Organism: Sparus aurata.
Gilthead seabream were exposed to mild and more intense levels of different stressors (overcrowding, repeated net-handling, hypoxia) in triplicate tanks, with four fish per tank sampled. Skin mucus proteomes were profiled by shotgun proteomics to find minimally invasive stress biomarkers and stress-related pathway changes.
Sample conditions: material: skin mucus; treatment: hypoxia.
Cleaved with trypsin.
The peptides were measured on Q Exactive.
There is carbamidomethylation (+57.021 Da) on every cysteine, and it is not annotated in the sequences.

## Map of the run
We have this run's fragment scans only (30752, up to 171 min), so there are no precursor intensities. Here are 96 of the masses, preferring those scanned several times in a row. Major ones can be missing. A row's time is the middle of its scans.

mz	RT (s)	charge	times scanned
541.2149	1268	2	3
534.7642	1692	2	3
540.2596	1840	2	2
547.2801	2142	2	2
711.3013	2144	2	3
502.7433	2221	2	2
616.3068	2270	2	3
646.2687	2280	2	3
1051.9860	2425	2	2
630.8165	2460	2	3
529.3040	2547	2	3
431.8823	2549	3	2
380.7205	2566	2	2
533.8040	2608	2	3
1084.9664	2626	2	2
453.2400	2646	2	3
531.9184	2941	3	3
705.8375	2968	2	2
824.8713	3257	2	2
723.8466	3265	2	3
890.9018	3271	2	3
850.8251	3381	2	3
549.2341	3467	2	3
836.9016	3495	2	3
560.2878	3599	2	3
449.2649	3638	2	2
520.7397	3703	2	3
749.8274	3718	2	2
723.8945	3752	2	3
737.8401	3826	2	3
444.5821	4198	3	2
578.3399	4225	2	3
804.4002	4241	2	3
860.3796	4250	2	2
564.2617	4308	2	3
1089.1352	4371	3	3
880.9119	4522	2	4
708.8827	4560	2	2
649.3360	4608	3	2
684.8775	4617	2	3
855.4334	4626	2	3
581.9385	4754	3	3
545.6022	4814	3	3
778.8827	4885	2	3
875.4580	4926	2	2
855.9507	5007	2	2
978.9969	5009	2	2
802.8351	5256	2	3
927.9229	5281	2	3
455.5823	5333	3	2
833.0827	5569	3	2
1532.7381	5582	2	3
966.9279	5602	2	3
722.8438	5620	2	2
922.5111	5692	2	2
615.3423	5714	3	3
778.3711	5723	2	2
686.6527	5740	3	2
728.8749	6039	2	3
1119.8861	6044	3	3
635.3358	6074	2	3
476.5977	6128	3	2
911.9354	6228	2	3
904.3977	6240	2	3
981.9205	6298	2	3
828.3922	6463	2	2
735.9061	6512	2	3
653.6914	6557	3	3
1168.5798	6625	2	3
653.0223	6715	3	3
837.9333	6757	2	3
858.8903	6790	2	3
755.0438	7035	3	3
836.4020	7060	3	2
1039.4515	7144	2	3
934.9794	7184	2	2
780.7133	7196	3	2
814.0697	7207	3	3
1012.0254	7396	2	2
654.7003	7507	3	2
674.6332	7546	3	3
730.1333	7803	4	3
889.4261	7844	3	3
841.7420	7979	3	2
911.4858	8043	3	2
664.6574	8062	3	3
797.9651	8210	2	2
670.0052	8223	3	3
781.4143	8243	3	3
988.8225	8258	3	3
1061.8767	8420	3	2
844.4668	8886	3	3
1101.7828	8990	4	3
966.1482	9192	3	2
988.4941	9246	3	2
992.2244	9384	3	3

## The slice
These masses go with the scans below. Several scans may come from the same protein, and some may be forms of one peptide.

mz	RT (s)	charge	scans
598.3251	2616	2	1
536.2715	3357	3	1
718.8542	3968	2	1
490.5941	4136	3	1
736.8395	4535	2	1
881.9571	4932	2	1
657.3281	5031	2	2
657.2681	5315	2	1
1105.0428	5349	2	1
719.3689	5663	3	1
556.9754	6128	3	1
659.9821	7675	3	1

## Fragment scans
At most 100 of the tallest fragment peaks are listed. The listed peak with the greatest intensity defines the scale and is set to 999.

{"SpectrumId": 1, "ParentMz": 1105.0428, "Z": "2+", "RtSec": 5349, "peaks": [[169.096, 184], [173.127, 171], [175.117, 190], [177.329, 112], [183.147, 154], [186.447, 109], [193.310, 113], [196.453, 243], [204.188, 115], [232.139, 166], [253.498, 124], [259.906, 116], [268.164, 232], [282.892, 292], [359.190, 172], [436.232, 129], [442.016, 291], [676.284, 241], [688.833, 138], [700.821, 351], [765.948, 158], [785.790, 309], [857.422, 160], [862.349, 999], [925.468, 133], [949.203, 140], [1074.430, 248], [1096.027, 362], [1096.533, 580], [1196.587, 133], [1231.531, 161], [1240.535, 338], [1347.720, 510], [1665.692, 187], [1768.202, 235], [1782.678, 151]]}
Putative peptide: LPLQLEDAVRPDGEGEEEGR
Match confidence: good
From: Aspartate--tRNA ligase, cytoplasmic (DARS1, A0A671XKG4)
Assigned peaks:
y1+ 175.117
a2+ 183.147
y2+ 232.139
y6+ 676.284
y13++ 700.821
y8+ 862.349
y10+ 1074.430
p-H2O++ 1096.027
p-NH3++ 1096.533
b12+ 1347.720

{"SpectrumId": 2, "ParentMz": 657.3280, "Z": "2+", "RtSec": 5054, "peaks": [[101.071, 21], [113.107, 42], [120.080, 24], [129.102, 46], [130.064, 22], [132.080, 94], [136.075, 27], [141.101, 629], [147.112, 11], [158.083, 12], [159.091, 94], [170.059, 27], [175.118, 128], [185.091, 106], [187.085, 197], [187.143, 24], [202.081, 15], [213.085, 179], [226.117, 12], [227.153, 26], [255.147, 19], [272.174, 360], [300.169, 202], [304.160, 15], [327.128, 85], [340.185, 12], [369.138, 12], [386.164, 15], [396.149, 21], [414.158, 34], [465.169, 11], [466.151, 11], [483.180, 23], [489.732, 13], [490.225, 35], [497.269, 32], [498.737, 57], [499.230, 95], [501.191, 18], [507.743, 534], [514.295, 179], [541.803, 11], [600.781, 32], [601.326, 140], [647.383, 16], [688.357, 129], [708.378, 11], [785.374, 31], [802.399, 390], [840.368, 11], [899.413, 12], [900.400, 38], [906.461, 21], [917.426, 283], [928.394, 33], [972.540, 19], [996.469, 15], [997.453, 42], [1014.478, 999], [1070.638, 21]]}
Putative peptide: unknown

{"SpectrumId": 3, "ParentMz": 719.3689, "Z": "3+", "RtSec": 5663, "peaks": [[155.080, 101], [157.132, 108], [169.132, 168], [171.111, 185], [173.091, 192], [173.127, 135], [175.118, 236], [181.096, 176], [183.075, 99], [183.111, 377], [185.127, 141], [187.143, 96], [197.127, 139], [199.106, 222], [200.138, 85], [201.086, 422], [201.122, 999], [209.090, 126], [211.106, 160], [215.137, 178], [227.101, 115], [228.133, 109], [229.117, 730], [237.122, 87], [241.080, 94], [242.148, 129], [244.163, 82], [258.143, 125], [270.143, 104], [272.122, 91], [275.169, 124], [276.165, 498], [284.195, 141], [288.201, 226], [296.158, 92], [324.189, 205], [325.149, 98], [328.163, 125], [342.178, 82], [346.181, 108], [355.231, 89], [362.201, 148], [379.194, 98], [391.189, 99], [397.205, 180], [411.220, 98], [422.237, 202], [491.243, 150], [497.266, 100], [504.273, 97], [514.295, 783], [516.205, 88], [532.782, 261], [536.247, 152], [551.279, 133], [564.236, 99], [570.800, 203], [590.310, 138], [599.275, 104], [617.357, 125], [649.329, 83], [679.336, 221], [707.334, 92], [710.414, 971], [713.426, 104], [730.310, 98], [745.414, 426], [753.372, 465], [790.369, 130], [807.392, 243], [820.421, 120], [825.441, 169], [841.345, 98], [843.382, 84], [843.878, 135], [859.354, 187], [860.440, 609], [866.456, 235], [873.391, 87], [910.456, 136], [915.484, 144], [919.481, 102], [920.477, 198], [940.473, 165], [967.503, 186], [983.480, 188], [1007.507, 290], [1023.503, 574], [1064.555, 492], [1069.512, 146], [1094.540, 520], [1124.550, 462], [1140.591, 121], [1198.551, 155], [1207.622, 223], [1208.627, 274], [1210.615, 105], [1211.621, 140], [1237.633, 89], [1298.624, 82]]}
Putative peptide: ALMFAGKEPFPTIYVESQK
Match confidence: good
From: Asparagine--tRNA ligase, cytoplasmic (NARS1, A0A671V3Q9)
Assigned peaks:
a2+ 157.132
y3-NH3++ 173.091
b2+ 185.127
y4-H2O++ 237.122
y2-NH3+ 258.143
y2+ 275.169
y3+ 362.201
y4+ 491.243
y9++ 532.782
y5+ 590.310
y6+ 753.372
y7+ 866.456
y8+ 967.503
y9+ 1064.555
y10+ 1211.621

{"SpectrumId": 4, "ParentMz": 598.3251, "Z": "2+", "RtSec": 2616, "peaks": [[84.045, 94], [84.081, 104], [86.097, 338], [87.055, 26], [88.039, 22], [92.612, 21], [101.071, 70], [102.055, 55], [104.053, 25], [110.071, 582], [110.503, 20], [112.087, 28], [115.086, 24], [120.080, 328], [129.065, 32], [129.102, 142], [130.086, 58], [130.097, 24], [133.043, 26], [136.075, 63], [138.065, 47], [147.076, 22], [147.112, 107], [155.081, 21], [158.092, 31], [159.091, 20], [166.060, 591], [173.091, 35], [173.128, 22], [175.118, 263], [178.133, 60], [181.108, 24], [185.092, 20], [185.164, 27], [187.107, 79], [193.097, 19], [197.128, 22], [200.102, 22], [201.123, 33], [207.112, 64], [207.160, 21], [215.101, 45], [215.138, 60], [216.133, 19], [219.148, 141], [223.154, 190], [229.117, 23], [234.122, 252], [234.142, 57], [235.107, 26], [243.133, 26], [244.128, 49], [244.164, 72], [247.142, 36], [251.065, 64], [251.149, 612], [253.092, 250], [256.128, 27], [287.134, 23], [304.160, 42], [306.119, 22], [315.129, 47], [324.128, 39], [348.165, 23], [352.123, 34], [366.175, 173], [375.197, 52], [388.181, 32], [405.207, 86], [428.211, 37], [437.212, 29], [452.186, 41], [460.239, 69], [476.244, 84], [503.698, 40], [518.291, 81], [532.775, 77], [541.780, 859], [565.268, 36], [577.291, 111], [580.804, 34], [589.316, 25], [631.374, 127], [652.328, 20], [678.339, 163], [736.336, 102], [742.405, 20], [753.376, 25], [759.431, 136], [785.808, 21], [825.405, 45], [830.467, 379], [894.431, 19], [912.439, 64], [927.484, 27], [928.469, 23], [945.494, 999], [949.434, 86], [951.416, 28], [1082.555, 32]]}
Putative peptide: IHDAQLLTER
Match confidence: firm
From: Aspartate--tRNA ligase, cytoplasmic (DARS1, A0A671XKG4)
Assigned peaks:
immonium E-H2O 84.045
immonium L/I 86.097
immonium D 88.039
immonium Q 101.071
immonium E 102.055
immonium H 110.071
immonium R-NH3 112.087
y1-NH3+ 158.092
y1+ 175.118
int. LT-H2O 197.128
int. AQ 200.102
int. LT 215.138
a2+ 223.154
b2+ 251.149
int. HD 253.092
y2-NH3+ 287.134
y2+ 304.160
int. DAQ 315.129
int. HDA 324.128
b3-H2O+ 348.165
b3+ 366.175
y3-NH3+ 388.181
y3+ 405.207
int. DAQL 428.211
b4+ 437.212
int. HDAQ 452.186
y4+ 518.291
y9-H2O++ 532.775
y9++ 541.780
b5+ 565.268
p-H2O++ 589.316
y5+ 631.374
y6-NH3+ 742.405
y6+ 759.431
y7+ 830.467
y8-H2O+ 927.484
y8-NH3+ 928.469
y8+ 945.494
y9+ 1082.555

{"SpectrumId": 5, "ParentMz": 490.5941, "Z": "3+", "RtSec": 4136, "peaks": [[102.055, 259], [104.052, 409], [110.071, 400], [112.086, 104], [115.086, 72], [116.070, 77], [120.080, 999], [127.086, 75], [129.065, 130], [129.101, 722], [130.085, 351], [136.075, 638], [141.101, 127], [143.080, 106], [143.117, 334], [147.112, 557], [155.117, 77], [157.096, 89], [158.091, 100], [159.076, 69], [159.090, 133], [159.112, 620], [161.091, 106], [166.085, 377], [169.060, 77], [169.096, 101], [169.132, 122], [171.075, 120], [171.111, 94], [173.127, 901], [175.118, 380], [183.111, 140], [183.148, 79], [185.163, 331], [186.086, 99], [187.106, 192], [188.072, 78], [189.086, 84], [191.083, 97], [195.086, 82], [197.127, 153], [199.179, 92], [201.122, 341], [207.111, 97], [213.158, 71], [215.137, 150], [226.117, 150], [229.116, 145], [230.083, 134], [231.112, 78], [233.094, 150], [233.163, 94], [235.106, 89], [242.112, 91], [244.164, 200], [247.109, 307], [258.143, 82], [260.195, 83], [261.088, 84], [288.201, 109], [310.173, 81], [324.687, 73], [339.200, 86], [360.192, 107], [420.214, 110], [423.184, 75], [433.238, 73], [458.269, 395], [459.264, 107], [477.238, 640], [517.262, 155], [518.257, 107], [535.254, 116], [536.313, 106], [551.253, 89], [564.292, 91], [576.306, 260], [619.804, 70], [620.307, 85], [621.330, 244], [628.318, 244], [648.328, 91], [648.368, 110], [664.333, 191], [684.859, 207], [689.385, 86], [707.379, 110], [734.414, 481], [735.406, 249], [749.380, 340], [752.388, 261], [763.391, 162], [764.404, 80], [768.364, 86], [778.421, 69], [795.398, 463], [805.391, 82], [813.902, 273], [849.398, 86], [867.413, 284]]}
Putative peptide: TSAYLAQSPQLYK
Match confidence: good
From: Aspartate--tRNA ligase, cytoplasmic (DARS1, A0A671XKG4)
Assigned peaks:
y1-H2O+ 129.101
y1-NH3+ 130.085
immonium Y 136.075
y1+ 147.112
a2+ 161.091
b2-H2O+ 171.075
b2+ 189.086
b3-H2O+ 242.112
y2+ 310.173
y5++ 324.687
b4+ 423.184
b5-H2O+ 518.257
y5+ 648.368
y12++ 684.859

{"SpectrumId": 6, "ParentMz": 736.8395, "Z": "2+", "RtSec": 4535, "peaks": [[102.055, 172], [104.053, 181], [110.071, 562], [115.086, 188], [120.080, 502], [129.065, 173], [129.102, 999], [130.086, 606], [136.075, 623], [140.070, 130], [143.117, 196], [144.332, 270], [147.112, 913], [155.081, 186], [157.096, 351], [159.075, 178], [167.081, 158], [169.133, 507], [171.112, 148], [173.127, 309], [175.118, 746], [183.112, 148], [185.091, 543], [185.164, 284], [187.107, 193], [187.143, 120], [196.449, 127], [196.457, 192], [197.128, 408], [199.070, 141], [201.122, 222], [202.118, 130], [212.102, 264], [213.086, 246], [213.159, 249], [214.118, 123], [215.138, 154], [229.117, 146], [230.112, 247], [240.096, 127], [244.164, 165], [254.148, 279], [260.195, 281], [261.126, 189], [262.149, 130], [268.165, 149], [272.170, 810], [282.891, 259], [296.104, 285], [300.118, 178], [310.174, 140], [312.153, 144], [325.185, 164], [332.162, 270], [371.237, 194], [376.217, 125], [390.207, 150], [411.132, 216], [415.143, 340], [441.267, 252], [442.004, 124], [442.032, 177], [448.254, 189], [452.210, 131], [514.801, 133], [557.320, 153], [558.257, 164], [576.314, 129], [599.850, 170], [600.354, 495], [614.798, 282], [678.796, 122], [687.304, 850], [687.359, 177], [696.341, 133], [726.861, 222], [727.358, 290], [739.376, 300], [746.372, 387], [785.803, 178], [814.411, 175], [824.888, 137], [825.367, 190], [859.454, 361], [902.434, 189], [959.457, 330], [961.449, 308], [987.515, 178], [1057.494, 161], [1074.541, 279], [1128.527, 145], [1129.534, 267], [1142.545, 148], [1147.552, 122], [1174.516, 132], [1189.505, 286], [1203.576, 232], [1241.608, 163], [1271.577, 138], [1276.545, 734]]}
Putative peptide: VPSDDGYYQGMLK
Match confidence: firm
From: Plectin b (LOC115567390, A0A671WL22)
Assigned peaks:
immonium M 104.053
y1-H2O+ 129.102
y1-NH3+ 130.086
immonium Y 136.075
y1+ 147.112
a2+ 169.133
b2+ 197.128
y2+ 260.195
int. PSD 300.118
int. PSDD 415.143
y4+ 448.254
y5+ 576.314
y12++ 687.304
y6+ 739.376
y7+ 902.434
y8+ 959.457
y10+ 1189.505
y11+ 1276.545

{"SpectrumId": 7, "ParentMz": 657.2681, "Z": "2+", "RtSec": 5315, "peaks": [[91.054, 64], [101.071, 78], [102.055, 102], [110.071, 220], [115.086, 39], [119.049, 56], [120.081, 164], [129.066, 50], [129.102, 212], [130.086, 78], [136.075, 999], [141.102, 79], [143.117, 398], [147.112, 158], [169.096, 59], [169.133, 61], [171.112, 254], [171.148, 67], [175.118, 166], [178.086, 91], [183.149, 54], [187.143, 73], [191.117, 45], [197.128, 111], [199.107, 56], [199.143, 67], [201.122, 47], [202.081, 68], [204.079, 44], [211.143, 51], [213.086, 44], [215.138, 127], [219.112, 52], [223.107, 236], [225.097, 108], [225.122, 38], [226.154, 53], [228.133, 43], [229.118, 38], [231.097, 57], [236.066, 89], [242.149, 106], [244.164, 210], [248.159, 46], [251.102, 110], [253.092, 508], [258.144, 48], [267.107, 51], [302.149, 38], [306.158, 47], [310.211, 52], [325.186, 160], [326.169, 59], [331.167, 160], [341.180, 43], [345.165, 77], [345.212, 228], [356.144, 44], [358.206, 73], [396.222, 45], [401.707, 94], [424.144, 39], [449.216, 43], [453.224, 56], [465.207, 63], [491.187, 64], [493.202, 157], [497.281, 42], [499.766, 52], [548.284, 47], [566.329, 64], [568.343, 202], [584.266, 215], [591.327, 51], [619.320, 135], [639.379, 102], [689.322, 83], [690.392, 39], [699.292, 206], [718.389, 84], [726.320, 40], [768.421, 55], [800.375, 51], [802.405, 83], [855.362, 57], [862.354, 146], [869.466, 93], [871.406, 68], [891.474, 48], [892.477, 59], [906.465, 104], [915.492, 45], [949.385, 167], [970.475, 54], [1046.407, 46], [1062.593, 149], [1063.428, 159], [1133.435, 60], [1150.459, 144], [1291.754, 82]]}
Putative peptide: YSNSYDMFMR
Match confidence: firm
From: Aspartate--tRNA ligase, cytoplasmic (DARS1, A0A671XKG4)
Assigned peaks:
immonium F 120.081
immonium Y 136.075
y1+ 175.118
a2+ 223.107
b2+ 251.102
y2+ 306.158
y3+ 453.224
y4+ 584.266
y5+ 699.292
y6+ 862.354
y7+ 949.385
y8-NH3+ 1046.407
y8+ 1063.428
y9-NH3+ 1133.435
y9+ 1150.459
Probable co-eluting peptide: DHPFGFVAVPTK, 2+, precursor 657.85. Ions: y1+ 147.112, y2+ 248.159, b2+ 253.092, y3+ 345.212, b8+ 871.406, b9+ 970.475, y10+ 1062.593

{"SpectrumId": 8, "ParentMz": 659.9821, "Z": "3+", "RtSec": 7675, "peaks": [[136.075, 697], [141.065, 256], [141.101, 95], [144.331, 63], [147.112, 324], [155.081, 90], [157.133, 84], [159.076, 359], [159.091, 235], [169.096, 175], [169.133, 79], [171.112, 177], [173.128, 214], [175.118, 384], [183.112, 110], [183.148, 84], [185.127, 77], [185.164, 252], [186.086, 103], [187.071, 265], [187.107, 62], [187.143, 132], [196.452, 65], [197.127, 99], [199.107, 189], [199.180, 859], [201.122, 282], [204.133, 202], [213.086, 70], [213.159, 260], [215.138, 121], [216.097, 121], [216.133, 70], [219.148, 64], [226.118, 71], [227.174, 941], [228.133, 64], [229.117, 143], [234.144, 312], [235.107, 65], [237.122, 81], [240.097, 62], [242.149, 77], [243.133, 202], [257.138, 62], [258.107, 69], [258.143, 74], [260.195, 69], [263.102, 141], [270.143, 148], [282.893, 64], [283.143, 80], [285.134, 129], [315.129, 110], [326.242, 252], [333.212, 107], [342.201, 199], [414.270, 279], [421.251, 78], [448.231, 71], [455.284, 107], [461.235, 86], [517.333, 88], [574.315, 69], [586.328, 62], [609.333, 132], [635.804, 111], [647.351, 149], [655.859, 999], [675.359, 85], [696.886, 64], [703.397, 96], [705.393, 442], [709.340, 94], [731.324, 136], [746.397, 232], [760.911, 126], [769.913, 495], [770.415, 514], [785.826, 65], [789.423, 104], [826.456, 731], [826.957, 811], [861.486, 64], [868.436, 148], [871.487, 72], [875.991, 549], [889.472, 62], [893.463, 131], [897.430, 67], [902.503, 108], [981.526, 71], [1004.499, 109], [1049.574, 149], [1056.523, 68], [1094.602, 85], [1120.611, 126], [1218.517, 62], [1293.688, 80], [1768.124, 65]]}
Putative peptide: GEQFVFHEDWGEALVSK
Match confidence: good
From: Acylamino-acid-releasing enzyme (apeh, A0A671UZN5)
Assigned peaks:
y1+ 147.112
a2+ 159.076
immonium W 159.091
b2+ 187.071
y4-NH3++ 215.138
y2-H2O+ 216.133
y2+ 234.144
b3+ 315.129
y3+ 333.212
y5+ 517.333
y11++ 635.804
y7+ 703.397
y12++ 709.340
y8+ 889.472
y9+ 1004.499

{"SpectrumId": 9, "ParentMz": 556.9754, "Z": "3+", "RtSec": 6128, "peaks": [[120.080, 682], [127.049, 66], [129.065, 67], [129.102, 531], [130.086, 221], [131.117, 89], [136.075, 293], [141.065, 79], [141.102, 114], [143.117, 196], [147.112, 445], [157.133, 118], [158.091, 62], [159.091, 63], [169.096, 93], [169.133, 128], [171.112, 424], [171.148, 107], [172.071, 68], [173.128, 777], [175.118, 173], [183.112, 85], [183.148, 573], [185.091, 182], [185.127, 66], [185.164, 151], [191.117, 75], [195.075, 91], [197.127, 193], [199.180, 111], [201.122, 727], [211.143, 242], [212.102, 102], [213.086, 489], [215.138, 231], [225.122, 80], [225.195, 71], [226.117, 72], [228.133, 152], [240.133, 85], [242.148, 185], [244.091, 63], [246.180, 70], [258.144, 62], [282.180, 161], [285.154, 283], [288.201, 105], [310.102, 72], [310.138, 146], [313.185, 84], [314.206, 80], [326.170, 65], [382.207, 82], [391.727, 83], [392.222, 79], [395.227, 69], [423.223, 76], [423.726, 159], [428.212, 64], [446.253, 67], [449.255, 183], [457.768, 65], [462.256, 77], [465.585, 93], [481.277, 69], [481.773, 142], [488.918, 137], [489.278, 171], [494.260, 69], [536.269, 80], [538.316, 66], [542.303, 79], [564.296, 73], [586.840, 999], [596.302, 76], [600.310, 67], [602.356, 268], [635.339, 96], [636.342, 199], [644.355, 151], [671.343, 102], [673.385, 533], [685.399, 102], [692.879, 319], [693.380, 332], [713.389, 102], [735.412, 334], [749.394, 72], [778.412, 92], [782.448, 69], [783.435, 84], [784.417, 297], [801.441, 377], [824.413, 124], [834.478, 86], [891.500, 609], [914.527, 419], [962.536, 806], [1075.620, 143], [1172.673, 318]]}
Putative peptide: LGNPDPIAGVVFRGEK
Match confidence: firm
From: Myoferlin (MYOF, A0A671Y8U1)
Assigned peaks:
immonium F 120.080
y1-H2O+ 129.102
y1-NH3+ 130.086
a2+ 143.117
y1+ 147.112
b2+ 171.112
int. AGV 228.133
int. IAG 242.148
y2-H2O+ 258.144
int. PIA 282.180
b3+ 285.154
int. PDP 310.138
int. DPI 326.170
b4+ 382.207
int. PDPI 423.223
y8++ 446.253
y13+++ 462.256
y9++ 481.773
y4+ 489.278
int. PDPIA 494.260
y10++ 538.316
y11++ 586.840
y5+ 636.342
y12++ 644.355
y13++ 692.879
y13++ isotope 693.380
y6+ 735.412
b8+ 778.412
y7+ 834.478
y8+ 891.500
y9+ 962.536
y10+ 1075.620
y11+ 1172.673

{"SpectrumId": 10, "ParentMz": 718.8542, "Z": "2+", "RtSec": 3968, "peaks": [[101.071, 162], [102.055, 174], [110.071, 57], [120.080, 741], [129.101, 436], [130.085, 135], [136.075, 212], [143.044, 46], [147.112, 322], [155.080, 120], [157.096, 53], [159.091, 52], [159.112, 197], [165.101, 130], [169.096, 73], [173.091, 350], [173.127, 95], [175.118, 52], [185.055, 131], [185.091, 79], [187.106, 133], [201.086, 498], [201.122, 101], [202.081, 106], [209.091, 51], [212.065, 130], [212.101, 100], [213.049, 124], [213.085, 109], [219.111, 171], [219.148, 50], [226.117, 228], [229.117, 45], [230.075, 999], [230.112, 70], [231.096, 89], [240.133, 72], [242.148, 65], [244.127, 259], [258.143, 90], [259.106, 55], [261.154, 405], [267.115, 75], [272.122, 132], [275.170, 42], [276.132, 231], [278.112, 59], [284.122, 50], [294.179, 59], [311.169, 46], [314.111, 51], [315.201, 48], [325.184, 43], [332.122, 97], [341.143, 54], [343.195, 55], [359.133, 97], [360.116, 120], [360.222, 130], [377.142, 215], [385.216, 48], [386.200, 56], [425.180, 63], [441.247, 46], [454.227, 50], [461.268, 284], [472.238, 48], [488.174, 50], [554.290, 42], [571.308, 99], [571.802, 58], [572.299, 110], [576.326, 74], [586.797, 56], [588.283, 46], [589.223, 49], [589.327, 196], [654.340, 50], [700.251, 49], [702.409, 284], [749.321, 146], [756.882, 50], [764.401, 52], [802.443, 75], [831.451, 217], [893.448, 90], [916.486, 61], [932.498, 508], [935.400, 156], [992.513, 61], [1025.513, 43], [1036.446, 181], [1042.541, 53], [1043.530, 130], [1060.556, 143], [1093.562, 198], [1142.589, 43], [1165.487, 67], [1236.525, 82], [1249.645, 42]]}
Putative peptide: DNFQTEIQTVNK
Match confidence: firm
From: Aspartate--tRNA ligase, cytoplasmic (DARS1, A0A671XKG4)
Assigned peaks:
immonium Q 101.071
immonium E 102.055
immonium F 120.080
y1-H2O+ 129.101
y1-NH3+ 130.085
y1+ 147.112
int. TV-CO 173.127
int. TV 201.122
a2+ 202.081
b2-H2O+ 212.065
int. QT-H2O 212.101
b2-NH3+ 213.049
int. TE-H2O 213.085
b2+ 230.075
int. QT 230.112
int. TE 231.096
int. IQ 242.148
y2-NH3+ 244.127
y2+ 261.154
int. FQ 276.132
y3-NH3+ 343.195
b3-H2O+ 359.133
b3-NH3+ 360.116
y3+ 360.222
b3+ 377.142
y4+ 461.268
int. QTEI 472.238
b4-NH3+ 488.174
y5-NH3+ 572.299
b5-NH3+ 589.223
y5+ 589.327
y6+ 702.409
y7+ 831.451
y8+ 932.498
y9-H2O+ 1042.541
y9-NH3+ 1043.530
y9+ 1060.556

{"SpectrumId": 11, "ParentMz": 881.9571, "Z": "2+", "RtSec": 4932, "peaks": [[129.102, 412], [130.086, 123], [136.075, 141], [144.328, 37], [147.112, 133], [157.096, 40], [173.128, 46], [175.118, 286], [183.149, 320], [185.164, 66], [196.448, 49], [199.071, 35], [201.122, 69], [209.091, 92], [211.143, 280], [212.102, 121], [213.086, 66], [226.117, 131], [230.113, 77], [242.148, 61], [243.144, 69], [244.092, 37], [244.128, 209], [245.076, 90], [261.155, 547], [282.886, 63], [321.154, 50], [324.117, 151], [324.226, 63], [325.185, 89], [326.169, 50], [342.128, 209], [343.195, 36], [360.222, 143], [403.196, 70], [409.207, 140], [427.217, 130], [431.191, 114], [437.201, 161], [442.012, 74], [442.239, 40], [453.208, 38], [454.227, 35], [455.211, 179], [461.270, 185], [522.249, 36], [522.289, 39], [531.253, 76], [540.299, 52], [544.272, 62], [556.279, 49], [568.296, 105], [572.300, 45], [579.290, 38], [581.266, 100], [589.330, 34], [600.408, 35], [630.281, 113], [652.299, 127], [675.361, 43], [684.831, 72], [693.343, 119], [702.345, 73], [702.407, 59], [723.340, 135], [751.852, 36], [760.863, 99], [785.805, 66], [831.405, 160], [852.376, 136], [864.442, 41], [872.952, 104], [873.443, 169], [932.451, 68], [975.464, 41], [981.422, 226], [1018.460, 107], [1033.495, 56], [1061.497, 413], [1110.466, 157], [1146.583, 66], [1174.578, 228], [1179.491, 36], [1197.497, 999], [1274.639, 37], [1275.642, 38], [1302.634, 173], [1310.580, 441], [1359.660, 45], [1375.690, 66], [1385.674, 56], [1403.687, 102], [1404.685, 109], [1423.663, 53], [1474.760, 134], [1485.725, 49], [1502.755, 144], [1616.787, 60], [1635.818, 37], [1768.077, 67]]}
Relative to scan 10, the neutral mass is about 326.21 Da heavier. The peaks in common include that scan's y1+, y2+, y3+, y4+, y5+ and y6+. Moved by the same mass: scan 10's b2+ to 556.279 (b5+ here).
Putative peptide: GLRDNFQTEIQTVNK
Match confidence: firm
From: Aspartate--tRNA ligase, cytoplasmic (DARS1, A0A671XKG4)
Assigned peaks:
y1-H2O+ 129.102
y1-NH3+ 130.086
y1+ 147.112
y2-H2O+ 243.144
y2-NH3+ 244.128
y2+ 261.155
y3-NH3+ 343.195
y3+ 360.222
b4+ 442.239
y4+ 461.270
b9-H2O++ 522.249
b9++ 531.253
b5+ 556.279
y5-NH3+ 572.300
y5+ 589.330
b12-H2O++ 693.343
b12++ 702.345
y6+ 702.407
b7+ 831.405
p-H2O++ 872.952
p-NH3++ 873.443
b8+ 932.451
a9+ 1033.495
b9+ 1061.497
a10+ 1146.583
b10+ 1174.578
a11+ 1274.639
a11+ isotope 1275.642
b11+ 1302.634
a12+ 1375.690
b12-H2O+ 1385.674
b12+ 1403.687
b12+ isotope 1404.685
a13+ 1474.760
b13-NH3+ 1485.725
b13+ 1502.755
b14+ 1616.787
Probable co-eluting peptide: EDPIISEEEAAQYDR, 2+, precursor 882.90. Ions: y1+ 175.118, b2+ 245.076, b3+ 342.128, y3+ 453.208, b4+ 455.211, b5+ 568.296, y4+ 581.266, y5+ 652.299, y6+ 723.340, y7+ 852.376, y8+ 981.422, y9+ 1110.466, y10+ 1197.497, y11+ 1310.580, y12+ 1423.663

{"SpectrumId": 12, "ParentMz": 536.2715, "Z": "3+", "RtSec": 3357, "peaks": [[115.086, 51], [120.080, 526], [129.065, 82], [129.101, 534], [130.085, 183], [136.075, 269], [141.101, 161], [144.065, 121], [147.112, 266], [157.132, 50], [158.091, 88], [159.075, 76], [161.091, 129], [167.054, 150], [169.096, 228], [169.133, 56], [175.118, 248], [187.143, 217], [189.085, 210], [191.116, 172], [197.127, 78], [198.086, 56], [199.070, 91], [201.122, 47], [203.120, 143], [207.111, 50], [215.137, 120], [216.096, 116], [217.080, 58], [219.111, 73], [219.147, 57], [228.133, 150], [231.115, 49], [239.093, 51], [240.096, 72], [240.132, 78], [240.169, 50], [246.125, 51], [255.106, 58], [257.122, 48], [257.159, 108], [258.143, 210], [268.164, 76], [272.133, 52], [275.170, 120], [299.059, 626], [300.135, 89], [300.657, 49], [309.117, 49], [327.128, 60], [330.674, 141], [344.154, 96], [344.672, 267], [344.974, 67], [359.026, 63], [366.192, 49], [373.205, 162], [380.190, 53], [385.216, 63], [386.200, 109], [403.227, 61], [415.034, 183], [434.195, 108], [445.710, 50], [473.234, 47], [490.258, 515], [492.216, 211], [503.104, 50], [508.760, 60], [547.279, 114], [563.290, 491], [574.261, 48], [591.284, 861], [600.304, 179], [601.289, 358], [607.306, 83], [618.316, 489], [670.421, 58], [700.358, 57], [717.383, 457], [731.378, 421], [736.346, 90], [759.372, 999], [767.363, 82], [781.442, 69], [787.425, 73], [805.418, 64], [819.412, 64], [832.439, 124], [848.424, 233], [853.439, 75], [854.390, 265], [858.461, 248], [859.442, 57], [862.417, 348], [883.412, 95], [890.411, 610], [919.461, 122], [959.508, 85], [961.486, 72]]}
Putative peptide: DRYGVPAMVQSQQK
Match confidence: firm
From: Aspartate--tRNA ligase, cytoplasmic (DARS1, A0A671XKG4)
Assigned peaks:
y1-H2O+ 129.101
y1-NH3+ 130.085
immonium Y 136.075
int. PA-CO 141.101
y1+ 147.112
int. PA 169.096
int. VP-CO 169.133
int. VP 197.127
int. QS-H2O 198.086
int. MV-CO 203.120
int. QS 216.096
int. VQ 228.133
int. MV 231.115
b2-NH3+ 255.106
int. QQ 257.122
y2-H2O+ 257.159
y2-NH3+ 258.143
int. VPA 268.164
b2+ 272.133
y2+ 275.170
int. PAM 300.135
y5-H2O++ 300.657
int. QSQ 344.154
b6++ 344.672
b7++ 380.190
y3-H2O+ 385.216
y3-NH3+ 386.200
y3+ 403.227
b8++ 445.710
y4-NH3+ 473.234
y4+ 490.258
b4+ 492.216
y9++ 508.760
a5+ 563.290
b5-NH3+ 574.261
b5+ 591.284
y5-H2O+ 600.304
y5-NH3+ 601.289
y5+ 618.316
y6-NH3+ 700.358
y6+ 717.383
a7+ 731.378
b7+ 759.372
y7+ 848.424
a8+ 862.417
b8+ 890.411
y8+ 919.461

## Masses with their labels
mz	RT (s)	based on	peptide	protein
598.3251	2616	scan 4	IHDAQLLTER	DARS1
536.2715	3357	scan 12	DRYGVPAMVQSQQK	DARS1
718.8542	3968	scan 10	DNFQTEIQTVNK	DARS1
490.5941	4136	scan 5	TSAYLAQSPQLYK	DARS1
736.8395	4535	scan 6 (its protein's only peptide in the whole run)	VPSDDGYYQGMLK	Plectin b (A0A671WL22) (rests on one peptide)
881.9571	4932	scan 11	GLRDNFQTEIQTVNK	DARS1
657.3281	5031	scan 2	unknown	-
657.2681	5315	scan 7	YSNSYDMFMR	DARS1
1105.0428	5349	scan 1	LPLQLEDAVRPDGEGEEEGR	DARS1
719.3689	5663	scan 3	ALMFAGKEPFPTIYVESQK	NARS1
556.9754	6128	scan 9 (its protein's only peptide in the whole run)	LGNPDPIAGVVFRGEK	MYOF (rests on one peptide)
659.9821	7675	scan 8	GEQFVFHEDWGEALVSK	apeh

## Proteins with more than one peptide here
- Scans 1, 4, 5, 7, 10, 11 and 12: 7 peptides of Aspartate--tRNA ligase, cytoplasmic (DARS1, A0A671XKG4). These scans cover residues 57-70, 182-201, 272-284, 346-360, 442-451 and 462-471 of its 531 residues.